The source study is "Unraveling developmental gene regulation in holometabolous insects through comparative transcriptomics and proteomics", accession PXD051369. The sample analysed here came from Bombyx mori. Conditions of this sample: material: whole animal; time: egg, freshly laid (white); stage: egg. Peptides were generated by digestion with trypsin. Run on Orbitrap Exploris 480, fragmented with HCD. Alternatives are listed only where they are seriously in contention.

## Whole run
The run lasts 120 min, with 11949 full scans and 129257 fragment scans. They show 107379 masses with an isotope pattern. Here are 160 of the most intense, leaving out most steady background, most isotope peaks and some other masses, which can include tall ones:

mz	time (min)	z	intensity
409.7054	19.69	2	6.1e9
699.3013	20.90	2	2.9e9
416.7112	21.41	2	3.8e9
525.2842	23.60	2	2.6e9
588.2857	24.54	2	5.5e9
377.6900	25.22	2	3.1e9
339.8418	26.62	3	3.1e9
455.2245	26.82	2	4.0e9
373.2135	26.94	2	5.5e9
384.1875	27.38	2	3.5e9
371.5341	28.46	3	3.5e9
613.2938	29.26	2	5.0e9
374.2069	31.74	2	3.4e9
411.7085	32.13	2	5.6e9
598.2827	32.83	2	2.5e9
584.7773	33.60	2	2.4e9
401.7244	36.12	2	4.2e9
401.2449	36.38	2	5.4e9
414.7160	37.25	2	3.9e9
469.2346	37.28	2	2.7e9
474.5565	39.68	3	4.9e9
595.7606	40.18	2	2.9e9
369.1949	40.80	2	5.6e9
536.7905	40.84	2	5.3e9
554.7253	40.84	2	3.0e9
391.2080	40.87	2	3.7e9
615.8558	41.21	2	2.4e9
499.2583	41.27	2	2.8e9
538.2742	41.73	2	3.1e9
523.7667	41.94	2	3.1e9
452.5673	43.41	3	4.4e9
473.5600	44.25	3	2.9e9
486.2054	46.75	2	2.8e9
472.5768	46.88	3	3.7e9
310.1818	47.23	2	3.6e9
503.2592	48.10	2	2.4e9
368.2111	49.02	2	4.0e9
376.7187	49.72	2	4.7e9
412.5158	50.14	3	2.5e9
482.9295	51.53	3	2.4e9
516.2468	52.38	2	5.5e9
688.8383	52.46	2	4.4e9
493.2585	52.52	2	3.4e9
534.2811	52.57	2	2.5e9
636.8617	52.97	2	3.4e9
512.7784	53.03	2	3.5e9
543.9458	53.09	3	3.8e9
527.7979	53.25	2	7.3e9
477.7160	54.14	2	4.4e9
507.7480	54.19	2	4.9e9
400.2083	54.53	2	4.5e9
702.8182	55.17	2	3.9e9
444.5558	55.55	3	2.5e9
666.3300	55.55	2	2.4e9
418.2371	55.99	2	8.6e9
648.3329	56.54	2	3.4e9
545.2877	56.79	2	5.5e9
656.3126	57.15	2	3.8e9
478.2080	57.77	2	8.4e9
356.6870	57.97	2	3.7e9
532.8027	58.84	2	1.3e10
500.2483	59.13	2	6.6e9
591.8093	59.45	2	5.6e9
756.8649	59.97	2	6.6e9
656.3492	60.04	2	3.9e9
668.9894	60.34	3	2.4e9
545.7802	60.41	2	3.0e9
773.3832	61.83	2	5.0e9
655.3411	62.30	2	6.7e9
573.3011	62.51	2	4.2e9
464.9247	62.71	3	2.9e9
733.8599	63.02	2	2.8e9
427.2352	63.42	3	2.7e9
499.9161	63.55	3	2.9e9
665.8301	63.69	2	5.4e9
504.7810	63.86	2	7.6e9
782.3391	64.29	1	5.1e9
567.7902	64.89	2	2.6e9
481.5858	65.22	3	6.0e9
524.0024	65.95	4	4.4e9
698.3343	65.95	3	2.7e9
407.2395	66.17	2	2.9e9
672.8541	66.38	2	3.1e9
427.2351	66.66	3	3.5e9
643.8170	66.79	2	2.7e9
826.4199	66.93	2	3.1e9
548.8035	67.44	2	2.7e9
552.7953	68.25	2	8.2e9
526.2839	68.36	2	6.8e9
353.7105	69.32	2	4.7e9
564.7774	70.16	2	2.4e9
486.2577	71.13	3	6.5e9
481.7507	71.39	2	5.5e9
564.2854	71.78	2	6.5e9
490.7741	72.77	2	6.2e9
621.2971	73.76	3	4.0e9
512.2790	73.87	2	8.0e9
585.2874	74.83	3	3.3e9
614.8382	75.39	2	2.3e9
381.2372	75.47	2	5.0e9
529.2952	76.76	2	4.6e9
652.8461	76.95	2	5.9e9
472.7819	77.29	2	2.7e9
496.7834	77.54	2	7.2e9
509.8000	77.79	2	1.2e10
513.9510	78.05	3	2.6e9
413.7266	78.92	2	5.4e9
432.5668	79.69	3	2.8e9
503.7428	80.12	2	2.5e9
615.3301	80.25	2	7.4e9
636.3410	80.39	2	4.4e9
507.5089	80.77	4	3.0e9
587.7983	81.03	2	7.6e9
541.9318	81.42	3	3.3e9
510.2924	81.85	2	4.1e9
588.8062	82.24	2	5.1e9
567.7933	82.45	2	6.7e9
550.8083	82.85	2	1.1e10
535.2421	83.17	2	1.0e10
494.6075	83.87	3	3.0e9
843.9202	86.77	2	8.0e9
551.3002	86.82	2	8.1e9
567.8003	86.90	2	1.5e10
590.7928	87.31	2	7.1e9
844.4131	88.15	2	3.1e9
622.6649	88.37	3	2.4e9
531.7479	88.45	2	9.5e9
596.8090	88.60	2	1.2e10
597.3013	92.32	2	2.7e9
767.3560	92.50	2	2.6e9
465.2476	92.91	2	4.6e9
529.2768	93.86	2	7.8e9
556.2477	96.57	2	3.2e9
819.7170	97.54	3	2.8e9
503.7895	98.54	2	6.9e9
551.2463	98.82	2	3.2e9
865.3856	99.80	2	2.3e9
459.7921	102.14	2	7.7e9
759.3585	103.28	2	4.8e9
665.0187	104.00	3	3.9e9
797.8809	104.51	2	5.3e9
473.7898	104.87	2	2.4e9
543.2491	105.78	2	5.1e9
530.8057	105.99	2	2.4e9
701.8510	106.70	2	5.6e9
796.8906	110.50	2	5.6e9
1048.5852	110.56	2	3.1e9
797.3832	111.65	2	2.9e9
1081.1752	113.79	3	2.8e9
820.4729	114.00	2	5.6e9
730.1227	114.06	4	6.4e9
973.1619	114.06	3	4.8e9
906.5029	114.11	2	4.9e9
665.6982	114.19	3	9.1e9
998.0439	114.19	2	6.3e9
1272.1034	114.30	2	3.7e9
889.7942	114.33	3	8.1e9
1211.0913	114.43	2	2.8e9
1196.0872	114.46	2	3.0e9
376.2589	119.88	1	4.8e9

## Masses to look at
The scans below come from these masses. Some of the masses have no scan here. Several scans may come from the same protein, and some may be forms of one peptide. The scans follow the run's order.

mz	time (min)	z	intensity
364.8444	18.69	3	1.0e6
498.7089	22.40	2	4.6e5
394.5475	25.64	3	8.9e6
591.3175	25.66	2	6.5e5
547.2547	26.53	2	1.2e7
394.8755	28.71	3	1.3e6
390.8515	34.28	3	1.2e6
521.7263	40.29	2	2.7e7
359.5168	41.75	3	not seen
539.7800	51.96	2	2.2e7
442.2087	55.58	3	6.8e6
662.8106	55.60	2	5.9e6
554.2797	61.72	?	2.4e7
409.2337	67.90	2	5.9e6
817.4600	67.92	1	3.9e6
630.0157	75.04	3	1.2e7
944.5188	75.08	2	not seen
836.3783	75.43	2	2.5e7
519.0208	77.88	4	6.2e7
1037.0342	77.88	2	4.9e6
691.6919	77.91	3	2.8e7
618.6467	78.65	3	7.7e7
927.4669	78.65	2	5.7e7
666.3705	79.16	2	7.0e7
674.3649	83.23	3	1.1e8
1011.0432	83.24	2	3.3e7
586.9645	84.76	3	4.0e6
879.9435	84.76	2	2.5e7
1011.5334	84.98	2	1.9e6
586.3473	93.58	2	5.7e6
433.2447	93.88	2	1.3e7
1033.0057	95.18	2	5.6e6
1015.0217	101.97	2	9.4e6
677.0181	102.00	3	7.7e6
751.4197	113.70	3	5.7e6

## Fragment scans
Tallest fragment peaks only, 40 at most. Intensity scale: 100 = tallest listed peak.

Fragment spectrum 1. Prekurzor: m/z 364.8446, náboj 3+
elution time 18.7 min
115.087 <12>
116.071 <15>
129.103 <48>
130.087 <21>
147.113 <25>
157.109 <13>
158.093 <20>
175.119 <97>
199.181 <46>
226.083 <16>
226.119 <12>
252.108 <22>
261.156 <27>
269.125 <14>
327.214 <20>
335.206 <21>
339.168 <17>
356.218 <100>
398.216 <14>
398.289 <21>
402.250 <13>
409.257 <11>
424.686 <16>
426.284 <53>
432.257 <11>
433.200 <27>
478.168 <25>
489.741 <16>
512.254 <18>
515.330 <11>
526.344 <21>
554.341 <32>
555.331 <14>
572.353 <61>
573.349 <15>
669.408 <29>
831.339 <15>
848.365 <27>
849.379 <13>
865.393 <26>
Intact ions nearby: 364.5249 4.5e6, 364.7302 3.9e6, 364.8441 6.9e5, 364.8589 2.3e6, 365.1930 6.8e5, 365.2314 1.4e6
Sequence: QDHGGPS[-18.0106]SAVR [30%]
Protein: Superoxide dismutase [Cu-Zn] (P82205), if the peptide is right
Matched peaks: y1-H2O 157.109; y1-NH3 158.093; y1 175.119; b2-H2O 226.083; y3-H2O 327.214; y4 432.257; b5-NH3 478.168

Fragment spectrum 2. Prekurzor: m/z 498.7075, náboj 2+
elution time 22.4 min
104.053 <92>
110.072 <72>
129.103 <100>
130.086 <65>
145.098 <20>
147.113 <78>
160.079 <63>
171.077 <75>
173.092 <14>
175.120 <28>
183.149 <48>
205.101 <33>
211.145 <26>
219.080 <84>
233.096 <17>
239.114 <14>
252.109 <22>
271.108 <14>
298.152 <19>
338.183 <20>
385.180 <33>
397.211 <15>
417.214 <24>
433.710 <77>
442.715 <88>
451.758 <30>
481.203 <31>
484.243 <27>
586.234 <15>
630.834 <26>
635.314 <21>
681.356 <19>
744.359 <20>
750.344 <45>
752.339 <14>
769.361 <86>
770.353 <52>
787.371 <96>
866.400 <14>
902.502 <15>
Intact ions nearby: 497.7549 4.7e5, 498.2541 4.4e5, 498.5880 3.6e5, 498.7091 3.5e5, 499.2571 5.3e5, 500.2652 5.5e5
Sequence: DMDTHSYK [98%]
Protein: Probable methylmalonate-semialdehyde/malonate-semialdehyde dehydrogenase [acylating], mitochondrial (A0A8R1WNM9)
Matched peaks: immonium M 104.053; immonium H 110.072; y1-H2O 129.103; y1-NH3 130.086; y1 147.113; a2 219.080; y3 397.211; y5 635.314; y6 750.344

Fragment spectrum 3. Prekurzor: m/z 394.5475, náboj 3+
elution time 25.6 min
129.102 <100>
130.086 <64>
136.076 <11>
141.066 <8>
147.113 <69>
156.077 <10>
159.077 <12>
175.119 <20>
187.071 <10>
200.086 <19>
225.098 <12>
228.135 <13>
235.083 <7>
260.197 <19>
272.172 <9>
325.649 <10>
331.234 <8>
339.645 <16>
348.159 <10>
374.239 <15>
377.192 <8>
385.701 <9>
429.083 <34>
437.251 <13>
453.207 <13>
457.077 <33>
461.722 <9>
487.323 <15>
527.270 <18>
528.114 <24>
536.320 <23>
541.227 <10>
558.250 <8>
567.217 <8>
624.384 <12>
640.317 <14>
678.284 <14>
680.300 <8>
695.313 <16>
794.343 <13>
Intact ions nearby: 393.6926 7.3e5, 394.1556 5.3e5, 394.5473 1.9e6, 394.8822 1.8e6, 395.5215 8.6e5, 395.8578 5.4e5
Sequence: KGENEHINLK [99%]
Protein: Small ubiquitin-related modifier (Smt3, Q2VEW6)
Matched peaks: y1-H2O 129.102; y1-NH3 130.086; y1 147.113; internal GE-CO 159.077; internal GE 187.071; internal IN 228.135; y2 260.197; b6-NH3^2 339.645; b6^2 348.159; y3 374.239; b8-NH3^2 453.207; b8^2 461.722; y4 487.323; y9^2 527.270; b5-NH3 541.227; b5 558.250; y5 624.384; b6-NH3 678.284; b6 695.313

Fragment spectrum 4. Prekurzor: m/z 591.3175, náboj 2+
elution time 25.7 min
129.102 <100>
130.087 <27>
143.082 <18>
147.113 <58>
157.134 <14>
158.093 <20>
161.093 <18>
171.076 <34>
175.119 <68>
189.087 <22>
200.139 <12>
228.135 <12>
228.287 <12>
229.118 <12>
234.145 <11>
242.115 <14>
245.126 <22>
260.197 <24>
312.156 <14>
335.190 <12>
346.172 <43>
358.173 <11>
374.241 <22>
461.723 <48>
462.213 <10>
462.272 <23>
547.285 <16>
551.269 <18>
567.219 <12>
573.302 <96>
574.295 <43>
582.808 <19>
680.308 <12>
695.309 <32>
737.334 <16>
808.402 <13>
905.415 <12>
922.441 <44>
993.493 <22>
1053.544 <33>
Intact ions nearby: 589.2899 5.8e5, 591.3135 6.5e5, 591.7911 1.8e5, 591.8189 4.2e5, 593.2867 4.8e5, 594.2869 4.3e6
Same neutral mass as scan 3, at another charge and at about the same time. Shared peaks include scan 3's b6, b8^2, y1, y2 and y3.
Sequence: KGENEHINLK [99%]
Protein: Small ubiquitin-related modifier (Smt3, Q2VEW6)
Matched peaks: y1-H2O 129.102; y1-NH3 130.087; y1 147.113; y2 260.197; y3 374.241; b8^2 461.723; prec-NH3^2 582.808; b6 695.309; b7 808.402; b8-NH3 905.415; b8 922.441; y9 1053.544

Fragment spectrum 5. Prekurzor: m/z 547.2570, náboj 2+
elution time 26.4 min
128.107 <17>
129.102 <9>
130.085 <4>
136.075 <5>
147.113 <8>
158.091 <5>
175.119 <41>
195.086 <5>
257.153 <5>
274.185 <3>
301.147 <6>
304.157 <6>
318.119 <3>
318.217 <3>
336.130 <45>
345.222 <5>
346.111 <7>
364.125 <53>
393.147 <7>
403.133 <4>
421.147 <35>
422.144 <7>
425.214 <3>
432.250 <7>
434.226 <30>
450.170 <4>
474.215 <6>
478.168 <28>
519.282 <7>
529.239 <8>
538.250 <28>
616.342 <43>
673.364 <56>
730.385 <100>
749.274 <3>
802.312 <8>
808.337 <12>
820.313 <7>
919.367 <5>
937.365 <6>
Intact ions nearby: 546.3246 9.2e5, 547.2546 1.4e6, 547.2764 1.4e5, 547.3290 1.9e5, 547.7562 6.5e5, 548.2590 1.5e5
Sequence: [-17.0265]-QDHGGPSSAVR [99%]
Protein: Superoxide dismutase [Cu-Zn] (P82205)
Matched peaks: y1-NH3 158.091; y1 175.119; internal HG 195.086; y2 274.185; a3 336.130; y3 345.222; b3-H2O 346.111; b3 364.125; b4-H2O 403.133; b4 421.147; y9-H2O^2 425.214; y4 432.250; y9^2 434.226; a5 450.170; b5 478.168; y5 519.282; prec-H2O^2 538.250; y6 616.342; y7 673.364; y8 730.385; b9-H2O 802.312; b9 820.313

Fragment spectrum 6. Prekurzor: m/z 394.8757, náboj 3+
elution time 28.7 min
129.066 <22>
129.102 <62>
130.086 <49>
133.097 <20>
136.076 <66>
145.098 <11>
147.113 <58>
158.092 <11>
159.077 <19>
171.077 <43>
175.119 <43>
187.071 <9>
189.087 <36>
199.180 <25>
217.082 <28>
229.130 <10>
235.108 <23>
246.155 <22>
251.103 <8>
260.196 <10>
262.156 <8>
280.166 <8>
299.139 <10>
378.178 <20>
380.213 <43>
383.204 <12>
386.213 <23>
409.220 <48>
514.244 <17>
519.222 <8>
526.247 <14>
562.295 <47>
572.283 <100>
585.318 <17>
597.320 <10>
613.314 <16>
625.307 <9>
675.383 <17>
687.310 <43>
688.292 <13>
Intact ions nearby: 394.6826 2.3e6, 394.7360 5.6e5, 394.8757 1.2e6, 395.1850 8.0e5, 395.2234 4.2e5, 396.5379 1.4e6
Sequence: KGEN[+0.9840]EHINLK [25%]; alternatively KGENEHIN[+0.9840]LK [10%]
Same sequence; the site is what is uncertain.
Protein: Small ubiquitin-related modifier (Smt3, Q2VEW6), if the peptide is right
Matched peaks (first sequence): y1-H2O 129.102; y1-NH3 130.086; y1 147.113; y2 260.196

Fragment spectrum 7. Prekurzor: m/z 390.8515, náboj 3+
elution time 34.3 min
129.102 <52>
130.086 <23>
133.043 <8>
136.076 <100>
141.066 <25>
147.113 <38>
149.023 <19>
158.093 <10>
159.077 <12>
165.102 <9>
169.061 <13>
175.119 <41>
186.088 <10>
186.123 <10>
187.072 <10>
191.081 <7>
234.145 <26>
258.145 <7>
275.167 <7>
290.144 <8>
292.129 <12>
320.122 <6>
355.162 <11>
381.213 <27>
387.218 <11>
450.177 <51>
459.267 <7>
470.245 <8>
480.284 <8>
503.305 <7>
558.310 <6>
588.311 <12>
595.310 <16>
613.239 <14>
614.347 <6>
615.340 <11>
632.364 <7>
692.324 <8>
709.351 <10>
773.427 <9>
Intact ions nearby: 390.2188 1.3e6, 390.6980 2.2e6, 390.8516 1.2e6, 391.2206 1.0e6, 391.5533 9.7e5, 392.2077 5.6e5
Sequence: KLMNAYC[+57.0215]DR [99%]
Protein: Small ubiquitin-related modifier (Smt3, Q2VEW6)
Matched peaks: immonium C(cam) 133.043; immonium Y 136.076; y1-NH3 158.093; y1 175.119; y2 290.144; y3 450.177; b4-NH3 470.245; b5 558.310; y4 613.239

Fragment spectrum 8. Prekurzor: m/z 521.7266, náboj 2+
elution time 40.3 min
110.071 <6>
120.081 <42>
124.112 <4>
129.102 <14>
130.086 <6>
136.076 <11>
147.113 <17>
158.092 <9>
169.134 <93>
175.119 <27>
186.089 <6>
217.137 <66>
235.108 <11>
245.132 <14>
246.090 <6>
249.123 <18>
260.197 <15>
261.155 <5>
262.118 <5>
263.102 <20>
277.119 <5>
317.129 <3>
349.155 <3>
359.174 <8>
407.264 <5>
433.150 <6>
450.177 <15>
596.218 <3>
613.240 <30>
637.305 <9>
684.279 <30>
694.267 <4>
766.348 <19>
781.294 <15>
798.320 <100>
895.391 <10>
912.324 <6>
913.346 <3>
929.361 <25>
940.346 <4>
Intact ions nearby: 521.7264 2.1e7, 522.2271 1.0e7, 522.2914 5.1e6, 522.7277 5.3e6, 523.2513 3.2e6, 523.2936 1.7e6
Compared with scan 7, the neutral mass is about 128.09 Da lighter. Shared peaks include scan 7's y1, y3 and y4.
Sequence: LMNAYC[+57.0215]DR [99%]
Protein: Small ubiquitin-related modifier (Smt3, Q2VEW6)
Matched peaks: immonium Y 136.076; y1-NH3 158.092; y1 175.119; internal NA 186.089; a2 217.137; internal AY 235.108; b2 245.132; internal MN 246.090; internal MNA 317.129; b3 359.174; y3-NH3 433.150; y3 450.177; y4-NH3 596.218; y4 613.240; y5 684.279; y6-NH3 781.294; y6 798.320; y7 929.361

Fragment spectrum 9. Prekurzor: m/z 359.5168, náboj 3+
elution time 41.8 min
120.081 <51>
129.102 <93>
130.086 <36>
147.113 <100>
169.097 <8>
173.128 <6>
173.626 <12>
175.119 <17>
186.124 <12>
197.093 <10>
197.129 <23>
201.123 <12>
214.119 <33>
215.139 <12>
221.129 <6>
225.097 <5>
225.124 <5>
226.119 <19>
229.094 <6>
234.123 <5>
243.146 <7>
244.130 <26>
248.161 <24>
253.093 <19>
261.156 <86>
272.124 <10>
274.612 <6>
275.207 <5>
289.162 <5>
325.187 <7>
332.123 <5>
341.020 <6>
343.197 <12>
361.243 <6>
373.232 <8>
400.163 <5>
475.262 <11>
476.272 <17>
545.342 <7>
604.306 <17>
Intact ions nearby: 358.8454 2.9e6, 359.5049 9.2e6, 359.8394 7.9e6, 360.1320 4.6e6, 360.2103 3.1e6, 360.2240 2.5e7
Sequence: no confident match

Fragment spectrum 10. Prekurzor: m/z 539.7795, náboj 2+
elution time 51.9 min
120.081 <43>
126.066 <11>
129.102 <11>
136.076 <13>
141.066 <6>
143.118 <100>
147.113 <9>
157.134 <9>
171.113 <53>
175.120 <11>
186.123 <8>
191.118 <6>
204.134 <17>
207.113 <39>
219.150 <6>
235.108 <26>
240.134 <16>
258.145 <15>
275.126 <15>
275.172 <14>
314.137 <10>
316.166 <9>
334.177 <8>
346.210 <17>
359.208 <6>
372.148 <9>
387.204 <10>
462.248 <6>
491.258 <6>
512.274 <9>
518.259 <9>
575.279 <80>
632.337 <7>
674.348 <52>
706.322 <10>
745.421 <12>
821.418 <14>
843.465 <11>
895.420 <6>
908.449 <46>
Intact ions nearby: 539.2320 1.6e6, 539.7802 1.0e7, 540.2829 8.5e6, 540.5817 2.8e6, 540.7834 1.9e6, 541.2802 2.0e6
Sequence: AVSFVGGDAAGK [99%]
Protein: Probable methylmalonate-semialdehyde/malonate-semialdehyde dehydrogenase [acylating], mitochondrial (A0A8R1WNM9)
Matched peaks: immonium F 120.081; y1-H2O 129.102; a2 143.118; y1 147.113; b2 171.113; y2-H2O 186.123; y2 204.134; internal SF-CO 207.113; internal SF 235.108; b3-H2O 240.134; b3 258.145; y3 275.172; internal VSF-H2O 316.166; internal VSF 334.177; y4 346.210; b4-H2O 387.204; y6 518.259; y7 575.279; y8 674.348; y9 821.418; y10 908.449

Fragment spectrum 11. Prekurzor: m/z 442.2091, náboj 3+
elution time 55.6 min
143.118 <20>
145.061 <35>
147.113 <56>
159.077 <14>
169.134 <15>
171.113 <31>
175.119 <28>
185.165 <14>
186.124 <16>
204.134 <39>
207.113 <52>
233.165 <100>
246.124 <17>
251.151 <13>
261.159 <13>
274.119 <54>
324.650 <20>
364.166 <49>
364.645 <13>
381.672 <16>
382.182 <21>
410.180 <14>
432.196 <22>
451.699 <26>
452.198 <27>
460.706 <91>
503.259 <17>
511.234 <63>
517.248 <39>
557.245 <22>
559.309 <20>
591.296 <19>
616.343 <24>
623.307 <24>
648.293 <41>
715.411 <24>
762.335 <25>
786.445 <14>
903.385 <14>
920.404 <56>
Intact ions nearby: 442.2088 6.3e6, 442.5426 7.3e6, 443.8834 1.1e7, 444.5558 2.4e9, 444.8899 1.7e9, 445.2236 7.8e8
Sequence: GSFLGTNHFC[+57.0215]GK [99%]
Protein: Probable methylmalonate-semialdehyde/malonate-semialdehyde dehydrogenase [acylating], mitochondrial (A0A8R1WNM9)
Matched peaks: internal LG-CO 143.118; b2 145.061; y1 147.113; internal GT 159.077; internal LG 171.113; y2-H2O 186.124; y2 204.134; internal FL-CO 233.165; internal FL 261.159; b3-H2O 274.119; y5^2 324.650; y3 364.166; y6^2 381.672; internal GTNH 410.180; y7^2 432.196; y8-H2O^2 451.699; y8-NH3^2 452.198; y8^2 460.706; y4 511.234; y9^2 517.248; y5 648.293; y6 762.335; y8-NH3 903.385; y8 920.404

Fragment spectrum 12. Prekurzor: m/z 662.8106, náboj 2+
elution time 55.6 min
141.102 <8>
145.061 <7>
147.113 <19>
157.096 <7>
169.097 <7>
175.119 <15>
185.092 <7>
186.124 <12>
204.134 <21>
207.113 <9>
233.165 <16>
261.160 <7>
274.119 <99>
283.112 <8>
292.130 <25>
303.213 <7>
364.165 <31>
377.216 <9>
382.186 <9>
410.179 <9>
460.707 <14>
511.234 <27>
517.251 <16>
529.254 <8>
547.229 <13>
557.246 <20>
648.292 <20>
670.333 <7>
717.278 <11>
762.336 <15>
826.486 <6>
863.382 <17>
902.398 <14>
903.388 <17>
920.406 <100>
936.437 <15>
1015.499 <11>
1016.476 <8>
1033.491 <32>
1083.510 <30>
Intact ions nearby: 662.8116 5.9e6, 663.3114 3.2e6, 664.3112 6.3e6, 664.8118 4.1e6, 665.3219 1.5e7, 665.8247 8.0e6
Same neutral mass as scan 11, in a different charge state and at about the same time. Shared peaks include that scan's y2, y3, y4, y5, y6, y8, y8^2 and y9^2.
Sequence: GSFLGTNHFC[+57.0215]GK [99%]
Protein: Probable methylmalonate-semialdehyde/malonate-semialdehyde dehydrogenase [acylating], mitochondrial (A0A8R1WNM9)
Matched peaks: b2 145.061; y1 147.113; y2-H2O 186.124; y2 204.134; internal FL-CO 233.165; internal FL 261.160; b3-H2O 274.119; b3 292.130; y3 364.165; internal GTNH 410.179; y8^2 460.707; y4 511.234; y9^2 517.251; y5 648.292; y6 762.336; y7 863.382; y8-H2O 902.398; y8 920.406; y9 1033.491

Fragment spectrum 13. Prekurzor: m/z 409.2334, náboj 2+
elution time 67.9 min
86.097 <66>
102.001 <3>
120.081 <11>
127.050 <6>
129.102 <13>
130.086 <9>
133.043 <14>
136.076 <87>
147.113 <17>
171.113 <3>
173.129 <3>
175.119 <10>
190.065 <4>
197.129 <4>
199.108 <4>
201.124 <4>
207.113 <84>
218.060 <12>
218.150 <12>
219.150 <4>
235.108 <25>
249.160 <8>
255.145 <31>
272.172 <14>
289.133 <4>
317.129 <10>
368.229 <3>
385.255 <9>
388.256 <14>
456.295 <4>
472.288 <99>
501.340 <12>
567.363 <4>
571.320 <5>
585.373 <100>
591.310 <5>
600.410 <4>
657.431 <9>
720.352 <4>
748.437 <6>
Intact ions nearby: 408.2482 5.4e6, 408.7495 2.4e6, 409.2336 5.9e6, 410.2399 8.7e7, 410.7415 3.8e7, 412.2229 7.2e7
Sequence: C[+57.0215]GVIGLAK [99%]
Protein: Superoxide dismutase [Cu-Zn] (P82205)
Matched peaks: immonium L/I 86.097; y1-H2O 129.102; y1-NH3 130.086; a1 133.043; y1 147.113; a2 190.065; y2-NH3 201.124; b2 218.060; y2 218.150; a3 289.133; b3 317.129; y4 388.256; y5 501.340; y6 600.410; y7 657.431

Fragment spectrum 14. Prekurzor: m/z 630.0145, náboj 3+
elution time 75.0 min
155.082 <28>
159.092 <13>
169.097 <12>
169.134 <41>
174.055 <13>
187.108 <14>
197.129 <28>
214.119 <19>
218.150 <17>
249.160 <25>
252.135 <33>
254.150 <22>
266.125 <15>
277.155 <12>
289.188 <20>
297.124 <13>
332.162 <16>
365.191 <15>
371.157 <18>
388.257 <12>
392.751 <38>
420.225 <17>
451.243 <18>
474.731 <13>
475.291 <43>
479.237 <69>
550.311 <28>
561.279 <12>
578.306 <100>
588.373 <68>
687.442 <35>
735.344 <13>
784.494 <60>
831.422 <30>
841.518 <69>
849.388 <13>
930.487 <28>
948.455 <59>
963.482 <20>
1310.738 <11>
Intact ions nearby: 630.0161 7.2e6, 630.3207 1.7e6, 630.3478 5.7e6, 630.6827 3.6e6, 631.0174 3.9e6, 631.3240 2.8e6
Sequence: VNAGHVPGTDVGPVISVAAK [99%]
Protein: Probable methylmalonate-semialdehyde/malonate-semialdehyde dehydrogenase [acylating], mitochondrial (A0A8R1WNM9)
Matched peaks: internal PG 155.082; internal SV-H2O 169.097; internal VP-CO 169.134; internal SV 187.108; internal VP 197.129; b2 214.119; y2 218.150; internal VPG 254.150; internal AGH 266.125; y3 289.188; internal PGTD 371.157; y4 388.257; y8^2 392.751; a5 451.243; b10^2 474.731; y5 475.291; b5 479.237; a6 550.311; b6-NH3 561.279; b6 578.306; y6 588.373; y7 687.442; y8 784.494; y9 841.518; b10 948.455; y14 1310.738

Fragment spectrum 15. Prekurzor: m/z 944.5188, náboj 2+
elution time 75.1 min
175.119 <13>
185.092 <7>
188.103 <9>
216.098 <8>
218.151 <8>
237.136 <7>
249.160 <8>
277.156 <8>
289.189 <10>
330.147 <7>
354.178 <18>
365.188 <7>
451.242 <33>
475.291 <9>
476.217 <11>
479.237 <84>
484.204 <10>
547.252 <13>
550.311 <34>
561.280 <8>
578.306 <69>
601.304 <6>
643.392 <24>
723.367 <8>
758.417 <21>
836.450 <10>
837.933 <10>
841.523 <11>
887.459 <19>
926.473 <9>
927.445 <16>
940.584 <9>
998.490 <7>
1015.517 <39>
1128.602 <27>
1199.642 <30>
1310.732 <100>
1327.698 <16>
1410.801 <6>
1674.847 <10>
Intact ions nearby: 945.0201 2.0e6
Same neutral mass as scan 14, in a different charge state and at about the same time. The peaks in common include scan 14's b5, b6, y2, y3, y5, y9 and y14.
Sequence: VNAGHVPGTDVGPVISVAAK [90%]
Protein: Probable methylmalonate-semialdehyde/malonate-semialdehyde dehydrogenase [acylating], mitochondrial (A0A8R1WNM9)
Matched peaks: y2 218.151; internal HV 237.136; y3 289.189; a5 451.242; y5 475.291; b5 479.237; a6 550.311; b6-NH3 561.280; b6 578.306; b13^2 601.304; y9 841.523; y10 940.584; y14 1310.732

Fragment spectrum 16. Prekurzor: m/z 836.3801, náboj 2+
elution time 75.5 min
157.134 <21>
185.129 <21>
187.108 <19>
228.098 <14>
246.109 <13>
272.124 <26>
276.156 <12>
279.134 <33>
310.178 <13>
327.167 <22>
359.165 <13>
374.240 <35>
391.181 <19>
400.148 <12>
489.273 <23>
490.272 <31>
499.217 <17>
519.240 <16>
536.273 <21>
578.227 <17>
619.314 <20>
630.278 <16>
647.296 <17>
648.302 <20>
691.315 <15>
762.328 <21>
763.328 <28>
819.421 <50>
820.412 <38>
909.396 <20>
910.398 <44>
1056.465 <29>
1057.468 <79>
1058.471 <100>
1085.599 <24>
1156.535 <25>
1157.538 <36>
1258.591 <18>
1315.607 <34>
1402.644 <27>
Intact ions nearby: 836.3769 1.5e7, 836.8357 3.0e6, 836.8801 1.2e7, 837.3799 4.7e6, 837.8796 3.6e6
Sequence: GDVSGTVFFDQQDEK [99%]
Protein: Superoxide dismutase [Cu-Zn] (P82205)
Matched peaks: internal SGT-H2O 228.098; internal SGT 246.109; b3 272.124; y2 276.156; y3 391.181; b6-H2O 499.217; y4 519.240; y5-NH3 630.278; y5 647.296; y11-H2O^2 648.302; y6 762.328; y7 909.396; y8 1056.465

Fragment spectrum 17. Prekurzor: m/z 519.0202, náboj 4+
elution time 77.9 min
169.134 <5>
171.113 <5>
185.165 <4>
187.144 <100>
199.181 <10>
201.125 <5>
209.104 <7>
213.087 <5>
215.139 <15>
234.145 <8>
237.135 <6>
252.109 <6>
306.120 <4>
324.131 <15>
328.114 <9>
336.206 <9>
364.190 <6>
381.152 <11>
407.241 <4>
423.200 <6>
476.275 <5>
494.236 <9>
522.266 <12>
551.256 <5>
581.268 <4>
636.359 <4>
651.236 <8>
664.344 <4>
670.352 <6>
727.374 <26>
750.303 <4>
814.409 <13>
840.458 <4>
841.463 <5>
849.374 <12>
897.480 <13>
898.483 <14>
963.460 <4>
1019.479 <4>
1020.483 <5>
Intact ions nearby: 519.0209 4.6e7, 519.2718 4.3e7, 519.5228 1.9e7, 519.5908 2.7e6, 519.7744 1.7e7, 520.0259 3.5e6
Sequence: TLVVHADPDDLGLGGHELSK [90%]
Protein: Superoxide dismutase [Cu-Zn] (P82205)
Matched peaks: internal LG 171.113; a2 187.144; internal LS 201.125; internal HA 209.104; internal DP 213.087; b2 215.139; y2 234.145; internal VH 237.135; internal GGH 252.109; internal HAD 324.131; internal DPD 328.114; internal VVH 336.206; y7^2 364.190; internal GGHE 381.152; internal VVHA 407.241; internal VHAD 423.200; y4 476.275; y6 670.352; y7 727.374; y8 840.458; y9 897.480; y9 M+1 898.483

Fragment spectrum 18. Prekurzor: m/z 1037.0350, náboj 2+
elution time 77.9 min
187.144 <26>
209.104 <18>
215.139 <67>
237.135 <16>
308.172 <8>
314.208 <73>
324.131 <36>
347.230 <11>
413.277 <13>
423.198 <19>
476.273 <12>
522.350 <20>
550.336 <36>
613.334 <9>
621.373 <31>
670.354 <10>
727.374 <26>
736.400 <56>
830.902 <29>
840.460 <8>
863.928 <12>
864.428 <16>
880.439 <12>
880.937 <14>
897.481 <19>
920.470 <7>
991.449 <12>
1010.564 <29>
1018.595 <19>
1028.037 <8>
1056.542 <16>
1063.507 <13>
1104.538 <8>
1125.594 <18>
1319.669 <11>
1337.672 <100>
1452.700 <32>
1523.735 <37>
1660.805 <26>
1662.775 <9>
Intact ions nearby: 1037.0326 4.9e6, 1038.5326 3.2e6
Same neutral mass as scan 17, at another charge and at about the same time. The peaks in common include that scan's b2, y4, y6, y7, y8 and y9.
Sequence: TLVVHADPDDLGLGGHELSK [99%]
Protein: Superoxide dismutase [Cu-Zn] (P82205)
Matched peaks: a2 187.144; internal HA 209.104; b2 215.139; internal VH 237.135; internal VHA 308.172; b3 314.208; internal HAD 324.131; y3 347.230; b4 413.277; internal VHAD 423.198; y4 476.273; b5 550.336; y5 613.334; b6 621.373; y6 670.354; y7 727.374; b7 736.400; y16^2 830.902; y8 840.460; b17^2 863.928; b17^2 M+1 864.428; y17^2 880.439; y17^2 M+1 880.937; y9 897.481; b18^2 920.470; y10 1010.564; prec-H2O^2 1028.037; b10 1063.507; y11 1125.594; y13-H2O 1319.669; y13 1337.672; y14 1452.700; y15 1523.735; y16 1660.805

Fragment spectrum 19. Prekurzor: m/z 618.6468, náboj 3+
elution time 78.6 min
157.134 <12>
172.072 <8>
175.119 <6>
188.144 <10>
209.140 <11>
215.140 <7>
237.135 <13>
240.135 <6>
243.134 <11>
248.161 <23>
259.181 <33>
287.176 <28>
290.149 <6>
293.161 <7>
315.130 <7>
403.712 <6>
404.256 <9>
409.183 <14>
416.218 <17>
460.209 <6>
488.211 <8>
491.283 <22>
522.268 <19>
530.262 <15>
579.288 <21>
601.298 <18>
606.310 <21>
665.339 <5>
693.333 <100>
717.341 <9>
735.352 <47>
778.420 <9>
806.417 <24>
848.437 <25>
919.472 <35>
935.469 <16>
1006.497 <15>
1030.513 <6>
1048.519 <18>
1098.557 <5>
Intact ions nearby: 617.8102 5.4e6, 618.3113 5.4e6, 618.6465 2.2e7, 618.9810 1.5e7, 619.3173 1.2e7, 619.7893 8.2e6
Sequence: HVGDLGNIEAIEDSGVTK [99%]
Protein: Superoxide dismutase [Cu-Zn] (P82205)
Matched peaks: internal GN 172.072; a2 209.140; internal IE-CO 215.140; b2 237.135; internal IE 243.134; y2 248.161; b6^2 290.149; b8^2 403.712; b4 409.183; y5 491.283; b5 522.268; b6 579.288; y6 606.310; a7 665.339; b7 693.333; y7-H2O 717.341; y7 735.352; a8 778.420; b8 806.417; y8 848.437; y9 919.472; b9 935.469; b10 1006.497; y10-H2O 1030.513; y10 1048.519

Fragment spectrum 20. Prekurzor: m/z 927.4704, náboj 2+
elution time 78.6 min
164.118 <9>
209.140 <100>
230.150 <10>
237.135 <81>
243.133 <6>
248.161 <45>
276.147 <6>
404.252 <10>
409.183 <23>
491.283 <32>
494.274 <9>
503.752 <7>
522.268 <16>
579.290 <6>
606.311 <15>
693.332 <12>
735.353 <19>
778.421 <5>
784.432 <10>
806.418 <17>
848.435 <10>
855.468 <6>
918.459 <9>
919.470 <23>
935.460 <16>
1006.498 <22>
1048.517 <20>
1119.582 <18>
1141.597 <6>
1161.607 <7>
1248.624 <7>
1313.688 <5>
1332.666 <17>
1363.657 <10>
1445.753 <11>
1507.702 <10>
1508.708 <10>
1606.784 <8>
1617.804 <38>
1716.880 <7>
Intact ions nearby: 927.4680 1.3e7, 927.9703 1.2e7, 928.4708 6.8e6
The same neutral mass as scan 19, in a different charge state and at about the same time. The peaks in common include that scan's b10, y2, y5, y6, y7, y8, y9 and y10.
Sequence: HVGDLGNIEAIEDSGVTK [99%]
Protein: Superoxide dismutase [Cu-Zn] (P82205)
Matched peaks: a2 209.140; y2-H2O 230.150; b2 237.135; internal IE 243.133; y2 248.161; b3-H2O 276.147; y4 404.252; b4 409.183; y5 491.283; a5 494.274; b10^2 503.752; b5 522.268; b6 579.290; y6 606.311; b7 693.332; y7 735.353; a8 778.421; b8 806.418; y8 848.435; prec-H2O^2 918.459; y9 919.470; b9 935.460; b10 1006.498; y10 1048.517; b11 1119.582; y11 1161.607; b12 1248.624; y13 1332.666; b13 1363.657; y14 1445.753; b15 1507.702; b15 M+1 1508.708; b16 1606.784; y16 1617.804; y17 1716.880

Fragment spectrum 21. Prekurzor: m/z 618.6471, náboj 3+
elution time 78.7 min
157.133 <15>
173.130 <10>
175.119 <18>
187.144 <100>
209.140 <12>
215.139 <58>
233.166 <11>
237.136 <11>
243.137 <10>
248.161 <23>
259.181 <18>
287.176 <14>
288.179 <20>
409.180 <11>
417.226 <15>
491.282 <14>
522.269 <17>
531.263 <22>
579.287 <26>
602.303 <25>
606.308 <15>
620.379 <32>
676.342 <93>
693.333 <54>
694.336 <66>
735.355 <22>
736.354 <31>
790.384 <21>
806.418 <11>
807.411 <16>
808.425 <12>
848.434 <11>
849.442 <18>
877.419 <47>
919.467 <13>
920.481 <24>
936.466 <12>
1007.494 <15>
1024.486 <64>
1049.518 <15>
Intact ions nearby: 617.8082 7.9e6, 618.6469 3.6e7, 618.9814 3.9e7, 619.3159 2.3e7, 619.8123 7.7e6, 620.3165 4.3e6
Same precursor as scan 19 and at about the same time. Shared peaks include that scan's b7, b8, y2, y5, y6, y7, y8 and y9.
Sequence: HVGDLGNIEAIEDSGVTK [99%]
Protein: Superoxide dismutase [Cu-Zn] (P82205)
Matched peaks: a2 209.140; b2 237.136; y2 248.161; b4 409.180; y5 491.282; b5 522.269; b6 579.287; y6 606.308; b7 693.333; y7 735.355; b8 806.418; y8 848.434; y9 919.467

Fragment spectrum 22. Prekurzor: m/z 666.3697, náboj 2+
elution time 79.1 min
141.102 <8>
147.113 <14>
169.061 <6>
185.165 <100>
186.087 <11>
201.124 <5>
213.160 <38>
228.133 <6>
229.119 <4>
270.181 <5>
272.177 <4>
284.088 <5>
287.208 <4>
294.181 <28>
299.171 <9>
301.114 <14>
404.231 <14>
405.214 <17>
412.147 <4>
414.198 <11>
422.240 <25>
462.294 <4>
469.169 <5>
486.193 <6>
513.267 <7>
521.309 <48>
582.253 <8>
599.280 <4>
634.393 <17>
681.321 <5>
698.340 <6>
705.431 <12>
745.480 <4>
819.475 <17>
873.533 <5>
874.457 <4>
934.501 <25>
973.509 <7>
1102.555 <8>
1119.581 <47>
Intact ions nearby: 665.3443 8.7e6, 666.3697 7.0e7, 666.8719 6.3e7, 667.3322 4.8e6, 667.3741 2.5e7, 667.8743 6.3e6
Sequence: VLGQDNAIVQFK [99%]
Protein: Small ubiquitin-related modifier (Smt3, Q2VEW6)
Matched peaks: y1 147.113; a2 185.165; internal GQ 186.087; b2 213.160; internal VQ 228.133; b3 270.181; y2 294.181; internal LGQ 299.171; internal GQD 301.114; y3-H2O 404.231; y3-NH3 405.214; internal LGQD 414.198; y3 422.240; b5 513.267; y4 521.309; y5 634.393; b7-NH3 681.321; y6 705.431; y7 819.475; y8 934.501; y10-NH3 1102.555; y10 1119.581

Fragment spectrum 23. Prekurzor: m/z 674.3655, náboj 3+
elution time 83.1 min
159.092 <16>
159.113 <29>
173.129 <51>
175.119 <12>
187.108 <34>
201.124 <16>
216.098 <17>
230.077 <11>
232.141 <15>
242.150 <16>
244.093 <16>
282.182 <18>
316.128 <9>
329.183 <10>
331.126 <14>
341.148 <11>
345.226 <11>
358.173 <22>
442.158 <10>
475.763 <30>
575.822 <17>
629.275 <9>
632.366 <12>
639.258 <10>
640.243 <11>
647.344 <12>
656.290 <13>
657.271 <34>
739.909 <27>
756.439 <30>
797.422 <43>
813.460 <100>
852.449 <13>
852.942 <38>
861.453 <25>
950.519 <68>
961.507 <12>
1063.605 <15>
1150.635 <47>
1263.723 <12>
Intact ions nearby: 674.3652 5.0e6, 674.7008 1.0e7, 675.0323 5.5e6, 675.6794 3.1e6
Sequence: VSIQDSQISLHGPNSIIGR [99%]
Protein: Superoxide dismutase [Cu-Zn] (P82205)
Matched peaks: a2 159.113; internal SI-CO 173.129; y1 175.119; b2 187.108; internal SI 201.124; internal SQ 216.098; y2 232.141; internal IQ 242.150; internal QD 244.093; b3-H2O 282.182; internal SIQ 329.183; internal QDS 331.126; y3 345.226; y9^2 475.763; y11^2 575.822; y12^2 632.366; y14^2 739.909; y7 756.439; y15^2 797.422; y8 813.460; y16-H2O^2 852.449; y16-NH3^2 852.942; y16^2 861.453; y9 950.519; y18^2 961.507; y10 1063.605; y11 1150.635; y12 1263.723

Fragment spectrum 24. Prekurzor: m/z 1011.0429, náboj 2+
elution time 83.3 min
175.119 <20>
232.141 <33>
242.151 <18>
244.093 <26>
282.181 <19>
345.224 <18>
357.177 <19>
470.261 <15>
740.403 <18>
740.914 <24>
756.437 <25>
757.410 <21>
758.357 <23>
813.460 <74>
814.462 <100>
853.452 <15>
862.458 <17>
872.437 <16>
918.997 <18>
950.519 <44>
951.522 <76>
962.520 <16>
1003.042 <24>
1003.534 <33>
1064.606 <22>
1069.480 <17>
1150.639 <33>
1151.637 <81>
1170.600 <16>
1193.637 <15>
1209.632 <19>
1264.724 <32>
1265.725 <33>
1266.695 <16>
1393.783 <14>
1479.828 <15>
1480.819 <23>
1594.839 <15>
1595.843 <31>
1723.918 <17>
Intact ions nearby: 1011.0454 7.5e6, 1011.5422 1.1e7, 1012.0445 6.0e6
The same neutral mass as scan 23, in a different charge state and at about the same time. Recurring here: scan 23's y1, y2, y3, y7, y8, y9 and y11.
Sequence: VSIQDSQISLHGPNSIIGR [90%]
Protein: Superoxide dismutase [Cu-Zn] (P82205)
Matched peaks: y1 175.119; y2 232.141; b3-H2O 282.181; y3 345.224; internal IQD 357.177; y7 756.437; y8 813.460; y9 950.519; y11 1150.639

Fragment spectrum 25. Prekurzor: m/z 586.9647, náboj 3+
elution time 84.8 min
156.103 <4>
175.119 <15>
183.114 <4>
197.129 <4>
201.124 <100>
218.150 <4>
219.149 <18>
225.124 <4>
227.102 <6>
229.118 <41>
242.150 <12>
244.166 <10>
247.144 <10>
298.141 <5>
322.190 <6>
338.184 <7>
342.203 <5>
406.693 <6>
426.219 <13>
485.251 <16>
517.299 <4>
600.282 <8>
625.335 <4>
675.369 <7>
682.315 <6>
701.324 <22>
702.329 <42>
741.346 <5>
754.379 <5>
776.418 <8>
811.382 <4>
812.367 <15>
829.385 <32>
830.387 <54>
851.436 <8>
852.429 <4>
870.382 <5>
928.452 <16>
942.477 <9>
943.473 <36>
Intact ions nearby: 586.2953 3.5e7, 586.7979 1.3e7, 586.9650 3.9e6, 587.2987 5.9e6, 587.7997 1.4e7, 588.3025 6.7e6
Sequence: VPEATQDELTSALDAAK [90%]
Protein: Probable methylmalonate-semialdehyde/malonate-semialdehyde dehydrogenase [acylating], mitochondrial (A0A8R1WNM9)
Matched peaks: b2 197.129; y2-NH3 201.124; y2 218.150; internal PEA 298.141; y7^2 338.184; y5 517.299; y7 675.369; b7 741.346; y8 776.418; b8 870.382
Likely interfering peptide: DIIQTDYFR, charge 2, m/z 585.79; its peaks: y1 175.119; b2 229.118; y2 322.190; b3 342.203; y3 485.251; y4 600.282; y5 701.324; y6 829.385

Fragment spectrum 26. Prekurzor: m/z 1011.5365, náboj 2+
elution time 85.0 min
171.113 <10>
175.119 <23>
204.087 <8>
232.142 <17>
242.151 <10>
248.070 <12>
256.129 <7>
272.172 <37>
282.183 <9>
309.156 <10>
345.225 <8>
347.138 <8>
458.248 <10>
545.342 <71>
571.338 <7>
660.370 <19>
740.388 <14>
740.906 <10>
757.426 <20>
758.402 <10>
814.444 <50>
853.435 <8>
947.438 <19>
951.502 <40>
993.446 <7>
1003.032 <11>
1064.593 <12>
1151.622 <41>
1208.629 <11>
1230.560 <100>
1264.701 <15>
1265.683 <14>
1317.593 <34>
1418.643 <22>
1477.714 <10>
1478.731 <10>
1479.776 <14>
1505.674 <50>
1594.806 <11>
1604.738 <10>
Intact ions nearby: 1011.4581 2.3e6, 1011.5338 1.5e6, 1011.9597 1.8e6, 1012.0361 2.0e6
Relative to scan 23, the neutral mass is about 0.98 Da heavier. The peaks in common include that scan's y1, y2 and y3. Moved by the same mass: that scan's y7 to 757.426, y8 to 814.444, y9 to 951.502, y10 to 1064.593, y11 to 1151.622.
Sequence: VSIQDSQISLHGPN[+0.9840]SIIGR [99%]
Protein: Superoxide dismutase [Cu-Zn] (P82205)
Matched peaks: internal IG 171.113; y1 175.119; y2 232.142; internal IQ 242.151; b3-H2O 282.183; y3 345.225; y5 545.342; y6 660.370; y7 757.426; y8 814.444; b8-H2O 853.435; y9 951.502; prec-NH3^2 1003.032; y10 1064.593; y11 1151.622; b11 1208.629; y12 1264.701; b14 1477.714; y14 1479.776; y15 1594.806

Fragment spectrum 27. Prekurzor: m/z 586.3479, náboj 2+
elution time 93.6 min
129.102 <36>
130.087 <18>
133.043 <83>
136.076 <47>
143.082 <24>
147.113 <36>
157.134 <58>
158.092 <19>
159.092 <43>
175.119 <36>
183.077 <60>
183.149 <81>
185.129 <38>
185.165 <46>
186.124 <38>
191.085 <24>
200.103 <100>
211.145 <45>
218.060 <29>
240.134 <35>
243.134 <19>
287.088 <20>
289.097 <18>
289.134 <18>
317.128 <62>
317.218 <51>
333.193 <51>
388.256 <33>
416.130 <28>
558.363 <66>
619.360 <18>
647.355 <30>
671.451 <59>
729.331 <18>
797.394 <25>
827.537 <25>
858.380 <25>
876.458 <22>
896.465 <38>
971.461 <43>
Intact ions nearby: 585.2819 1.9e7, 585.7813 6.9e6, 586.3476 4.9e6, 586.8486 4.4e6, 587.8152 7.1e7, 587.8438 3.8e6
Sequence: IAC[+57.0215]GVIGLAK[+57.0215]I [75%]
Protein: Superoxide dismutase [Cu-Zn] (P82205), if the peptide is right
Matched peaks: immonium C(cam) 133.043; a2 157.134; b2 185.129; internal AC[+57.0215]G 289.097; internal C[+57.0215]GV 317.128; y2 317.218; y3 388.256; y5 558.363; y6 671.451; y8 827.537

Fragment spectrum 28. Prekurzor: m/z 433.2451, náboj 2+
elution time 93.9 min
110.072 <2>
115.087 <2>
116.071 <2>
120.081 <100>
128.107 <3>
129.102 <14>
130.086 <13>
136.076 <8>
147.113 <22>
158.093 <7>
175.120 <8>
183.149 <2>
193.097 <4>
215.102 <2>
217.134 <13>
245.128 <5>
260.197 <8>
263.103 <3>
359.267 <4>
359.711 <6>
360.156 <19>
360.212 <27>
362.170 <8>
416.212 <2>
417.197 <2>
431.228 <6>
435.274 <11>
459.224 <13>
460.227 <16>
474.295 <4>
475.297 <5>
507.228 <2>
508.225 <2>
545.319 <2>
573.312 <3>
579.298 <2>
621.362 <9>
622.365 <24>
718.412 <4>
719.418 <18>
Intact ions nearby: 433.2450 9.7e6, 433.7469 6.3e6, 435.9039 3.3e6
Sequence: FPFDVIK [99%]
Protein: Short-chain specific acyl-CoA dehydrogenase, mitochondrial (A0A8R1WP78)
Matched peaks: immonium F 120.081; y1-H2O 129.102; y1-NH3 130.086; y1 147.113; internal DV 215.102; a2 217.134; b2 245.128; y2 260.197; internal FD 263.103; y3 359.267; y6^2 359.711; internal PFD 360.156; internal FDV 362.170; internal PFDV 459.224; y4 474.295; b4 507.228; y5 621.362; y6 718.412

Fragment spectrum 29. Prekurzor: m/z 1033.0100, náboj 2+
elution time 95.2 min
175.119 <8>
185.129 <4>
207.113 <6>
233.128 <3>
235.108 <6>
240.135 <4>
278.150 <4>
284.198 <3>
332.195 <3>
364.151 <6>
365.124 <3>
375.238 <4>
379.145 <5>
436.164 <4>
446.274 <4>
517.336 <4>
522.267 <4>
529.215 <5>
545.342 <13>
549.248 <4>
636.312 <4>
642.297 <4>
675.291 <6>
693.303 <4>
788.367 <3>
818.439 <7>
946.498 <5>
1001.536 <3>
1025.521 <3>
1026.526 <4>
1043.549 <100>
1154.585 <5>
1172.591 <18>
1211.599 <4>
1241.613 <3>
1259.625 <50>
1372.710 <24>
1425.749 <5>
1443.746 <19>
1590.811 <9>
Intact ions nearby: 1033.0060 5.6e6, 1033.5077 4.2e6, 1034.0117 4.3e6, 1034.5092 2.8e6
Sequence: GSLGC[+57.0215]FALSEPGAGTDVASIR [99%]
Protein: Short-chain specific acyl-CoA dehydrogenase, mitochondrial (A0A8R1WP78)
Matched peaks: y1 175.119; internal AL 185.129; b3-H2O 240.135; internal FAL 332.195; y3 375.238; internal C[+57.0215]FA 379.145; internal GC[+57.0215]FA 436.164; y4 446.274; y5 545.342; b7-H2O 675.291; b7 693.303; y8 818.439; y10 946.498; y11-NH3 1026.526; y11 1043.549; y12-H2O 1154.585; y12 1172.591; y13-H2O 1241.613; y13 1259.625; y14 1372.710; y15-H2O 1425.749; y15 1443.746; y16 1590.811

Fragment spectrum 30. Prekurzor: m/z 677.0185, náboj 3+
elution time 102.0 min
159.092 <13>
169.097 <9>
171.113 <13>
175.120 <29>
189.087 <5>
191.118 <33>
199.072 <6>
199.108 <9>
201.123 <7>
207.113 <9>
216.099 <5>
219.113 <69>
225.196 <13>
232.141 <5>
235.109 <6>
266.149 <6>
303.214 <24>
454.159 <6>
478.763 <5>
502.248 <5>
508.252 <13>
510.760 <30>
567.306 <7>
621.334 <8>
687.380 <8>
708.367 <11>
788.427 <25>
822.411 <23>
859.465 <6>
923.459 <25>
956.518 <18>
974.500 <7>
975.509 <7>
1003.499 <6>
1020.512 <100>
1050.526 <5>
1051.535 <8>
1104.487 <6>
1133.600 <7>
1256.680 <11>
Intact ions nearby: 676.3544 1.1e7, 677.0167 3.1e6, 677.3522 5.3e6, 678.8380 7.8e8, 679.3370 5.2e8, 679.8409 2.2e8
Sequence: TTNWIELTNPATNEVIGR [90%]
Protein: Probable methylmalonate-semialdehyde/malonate-semialdehyde dehydrogenase [acylating], mitochondrial (A0A8R1WNM9)
Matched peaks: immonium W 159.092; y1 175.120; y2 232.141; y9^2 478.763; y6 687.380; y7 788.427; y8 859.465; y9 956.518
Likely interfering peptide: FALPTNSLFADR, charge 2, m/z 676.35; its peaks: b2 219.113; y4 508.252; y5 621.334; y6 708.367; y7 822.411; y8 923.459; y9 1020.512; y10 1133.600

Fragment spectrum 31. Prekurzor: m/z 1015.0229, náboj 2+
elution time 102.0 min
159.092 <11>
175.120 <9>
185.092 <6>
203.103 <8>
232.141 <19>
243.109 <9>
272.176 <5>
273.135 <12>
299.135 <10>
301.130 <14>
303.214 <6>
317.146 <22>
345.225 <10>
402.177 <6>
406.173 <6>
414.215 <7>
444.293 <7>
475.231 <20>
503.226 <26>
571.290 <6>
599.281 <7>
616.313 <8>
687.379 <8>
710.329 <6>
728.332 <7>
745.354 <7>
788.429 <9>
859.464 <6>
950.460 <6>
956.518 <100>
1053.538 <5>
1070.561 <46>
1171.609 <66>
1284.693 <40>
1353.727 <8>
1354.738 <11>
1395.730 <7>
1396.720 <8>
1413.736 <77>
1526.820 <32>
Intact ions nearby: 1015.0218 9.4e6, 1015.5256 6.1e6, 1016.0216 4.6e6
Same neutral mass as scan 30, in a different charge state and at about the same time. The peaks in common include that scan's y1, y2, y6, y7, y8 and y9.
Sequence: TTNWIELTNPATNEVIGR [99%]
Protein: Probable methylmalonate-semialdehyde/malonate-semialdehyde dehydrogenase [acylating], mitochondrial (A0A8R1WNM9)
Matched peaks: immonium W 159.092; y1 175.120; b2-H2O 185.092; b2 203.103; y2 232.141; internal NW-CO 273.135; b3-H2O 299.135; internal NW 301.130; b3 317.146; y3 345.225; internal TNW 402.177; internal NWI 414.215; y4 444.293; a4 475.231; b4 503.226; b5-NH3 599.281; b5 616.313; y6 687.379; b6-NH3 728.332; b6 745.354; y7 788.429; y8 859.464; y9 956.518; y10-NH3 1053.538; y10 1070.561; y11 1171.609; y12 1284.693; y13-H2O 1395.730; y13-NH3 1396.720; y13 1413.736; y14 1526.820

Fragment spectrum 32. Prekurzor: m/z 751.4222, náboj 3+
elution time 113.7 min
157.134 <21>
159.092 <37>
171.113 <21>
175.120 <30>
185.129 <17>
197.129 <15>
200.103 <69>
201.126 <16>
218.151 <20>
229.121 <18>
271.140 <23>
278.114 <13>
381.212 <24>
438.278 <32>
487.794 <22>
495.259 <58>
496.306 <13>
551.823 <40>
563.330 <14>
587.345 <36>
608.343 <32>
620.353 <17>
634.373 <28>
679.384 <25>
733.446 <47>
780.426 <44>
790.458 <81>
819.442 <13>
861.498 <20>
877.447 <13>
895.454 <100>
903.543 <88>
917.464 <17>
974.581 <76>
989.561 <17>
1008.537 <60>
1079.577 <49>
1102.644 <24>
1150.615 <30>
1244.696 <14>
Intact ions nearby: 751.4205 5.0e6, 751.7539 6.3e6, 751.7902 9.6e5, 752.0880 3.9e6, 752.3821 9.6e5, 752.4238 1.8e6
Sequence: IGIAAHAVGIAQAALDTAINYAK [99%]
Protein: Short-chain specific acyl-CoA dehydrogenase, mitochondrial (A0A8R1WP78)
Matched peaks: internal IA-CO 157.134; b2 171.113; internal IA 185.129; internal AQ 200.103; y2-NH3 201.126; y2 218.151; internal LD 229.121; internal AQA 271.140; internal NY 278.114; y3 381.212; b11^2 487.794; y4 495.259; b12^2 551.823; b6 563.330; b13^2 587.345; y5 608.343; b7 634.373; y6 679.384; b8 733.446; y7 780.426; b9 790.458; y8-H2O 877.447; y8 895.454; b10 903.543; b11 974.581; y9 1008.537; y10 1079.577; b12 1102.644; y11 1150.615

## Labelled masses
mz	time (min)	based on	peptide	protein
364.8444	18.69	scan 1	QDHGGPS[-18.0106]SAVR (only a guess)	Superoxide dismutase [Cu-Zn] (P82205), if the peptide is right
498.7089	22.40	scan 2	DMDTHSYK	Probable methylmalonate-semialdehyde/malonate-semialdehyde dehydrogenase [acylating], mitochondrial (A0A8R1WNM9)
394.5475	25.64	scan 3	KGENEHINLK	Smt3
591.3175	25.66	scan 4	KGENEHINLK	Smt3
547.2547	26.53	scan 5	[-17.0265]-QDHGGPSSAVR	Superoxide dismutase [Cu-Zn] (P82205)
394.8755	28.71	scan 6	KGEN[+0.9840]EHINLK (only a guess)	Smt3, if the peptide is right
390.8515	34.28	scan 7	KLMNAYC[+57.0215]DR	Smt3
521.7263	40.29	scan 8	LMNAYC[+57.0215]DR	Smt3
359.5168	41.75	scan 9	unassigned	-
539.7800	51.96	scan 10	AVSFVGGDAAGK	Probable methylmalonate-semialdehyde/malonate-semialdehyde dehydrogenase [acylating], mitochondrial (A0A8R1WNM9)
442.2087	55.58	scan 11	GSFLGTNHFC[+57.0215]GK	Probable methylmalonate-semialdehyde/malonate-semialdehyde dehydrogenase [acylating], mitochondrial (A0A8R1WNM9)
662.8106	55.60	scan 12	GSFLGTNHFC[+57.0215]GK	Probable methylmalonate-semialdehyde/malonate-semialdehyde dehydrogenase [acylating], mitochondrial (A0A8R1WNM9)
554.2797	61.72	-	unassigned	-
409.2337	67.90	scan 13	C[+57.0215]GVIGLAK	Superoxide dismutase [Cu-Zn] (P82205)
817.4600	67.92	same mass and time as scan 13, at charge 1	C[+57.0215]GVIGLAK	Superoxide dismutase [Cu-Zn] (P82205)
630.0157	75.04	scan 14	VNAGHVPGTDVGPVISVAAK	Probable methylmalonate-semialdehyde/malonate-semialdehyde dehydrogenase [acylating], mitochondrial (A0A8R1WNM9)
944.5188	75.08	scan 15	VNAGHVPGTDVGPVISVAAK	Probable methylmalonate-semialdehyde/malonate-semialdehyde dehydrogenase [acylating], mitochondrial (A0A8R1WNM9)
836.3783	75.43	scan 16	GDVSGTVFFDQQDEK	Superoxide dismutase [Cu-Zn] (P82205)
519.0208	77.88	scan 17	TLVVHADPDDLGLGGHELSK	Superoxide dismutase [Cu-Zn] (P82205)
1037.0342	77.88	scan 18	TLVVHADPDDLGLGGHELSK	Superoxide dismutase [Cu-Zn] (P82205)
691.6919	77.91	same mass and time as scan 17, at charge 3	TLVVHADPDDLGLGGHELSK	Superoxide dismutase [Cu-Zn] (P82205)
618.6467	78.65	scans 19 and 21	HVGDLGNIEAIEDSGVTK	Superoxide dismutase [Cu-Zn] (P82205)
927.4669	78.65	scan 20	HVGDLGNIEAIEDSGVTK	Superoxide dismutase [Cu-Zn] (P82205)
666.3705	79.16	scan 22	VLGQDNAIVQFK	Smt3
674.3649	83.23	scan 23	VSIQDSQISLHGPNSIIGR	Superoxide dismutase [Cu-Zn] (P82205)
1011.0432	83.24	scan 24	VSIQDSQISLHGPNSIIGR	Superoxide dismutase [Cu-Zn] (P82205)
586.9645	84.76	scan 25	VPEATQDELTSALDAAK	Probable methylmalonate-semialdehyde/malonate-semialdehyde dehydrogenase [acylating], mitochondrial (A0A8R1WNM9)
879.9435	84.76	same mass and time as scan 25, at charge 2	VPEATQDELTSALDAAK	Probable methylmalonate-semialdehyde/malonate-semialdehyde dehydrogenase [acylating], mitochondrial (A0A8R1WNM9)
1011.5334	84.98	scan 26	VSIQDSQISLHGPN[+0.9840]SIIGR	Superoxide dismutase [Cu-Zn] (P82205)
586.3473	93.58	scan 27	IAC[+57.0215]GVIGLAK[+57.0215]I (uncertain)	Superoxide dismutase [Cu-Zn] (P82205), if the peptide is right
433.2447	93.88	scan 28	FPFDVIK	Short-chain specific acyl-CoA dehydrogenase, mitochondrial (A0A8R1WP78)
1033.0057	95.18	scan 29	GSLGC[+57.0215]FALSEPGAGTDVASIR	Short-chain specific acyl-CoA dehydrogenase, mitochondrial (A0A8R1WP78)
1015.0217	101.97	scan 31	TTNWIELTNPATNEVIGR	Probable methylmalonate-semialdehyde/malonate-semialdehyde dehydrogenase [acylating], mitochondrial (A0A8R1WNM9)
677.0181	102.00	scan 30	TTNWIELTNPATNEVIGR	Probable methylmalonate-semialdehyde/malonate-semialdehyde dehydrogenase [acylating], mitochondrial (A0A8R1WNM9)
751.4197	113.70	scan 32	IGIAAHAVGIAQAALDTAINYAK	Short-chain specific acyl-CoA dehydrogenase, mitochondrial (A0A8R1WP78)

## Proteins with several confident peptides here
- Scans 2, 10, 11, 12, 14, 15, 25, 30 and 31: 6 peptides of Probable methylmalonate-semialdehyde/malonate-semialdehyde dehydrogenase [acylating], mitochondrial (A0A8R1WNM9). These scans cover residues 41-75, 154-161, 244-255, 333-352 and 477-488 of its 522 residues.
- Scans 3, 4, 7, 8 and 22: 4 peptides of Small ubiquitin-related modifier (Smt3, Q2VEW6). These scans cover residues 6-27 and 36-44 of its 91 residues. Scan 6 may belong here too.
- Scans 5, 13, 16, 17, 18, 19, 20, 21, 23, 24 and 26: 6 peptides of Superoxide dismutase [Cu-Zn] (P82205). These scans cover residues 11-25, 68-135 and 146-153 of its 154 residues. Scans 1 and 27 may belong here too.
- Scans 28, 29 and 32: 3 peptides of Short-chain specific acyl-CoA dehydrogenase, mitochondrial (A0A8R1WP78). These scans cover residues 67-73, 147-167 and 277-299 of its 412 residues.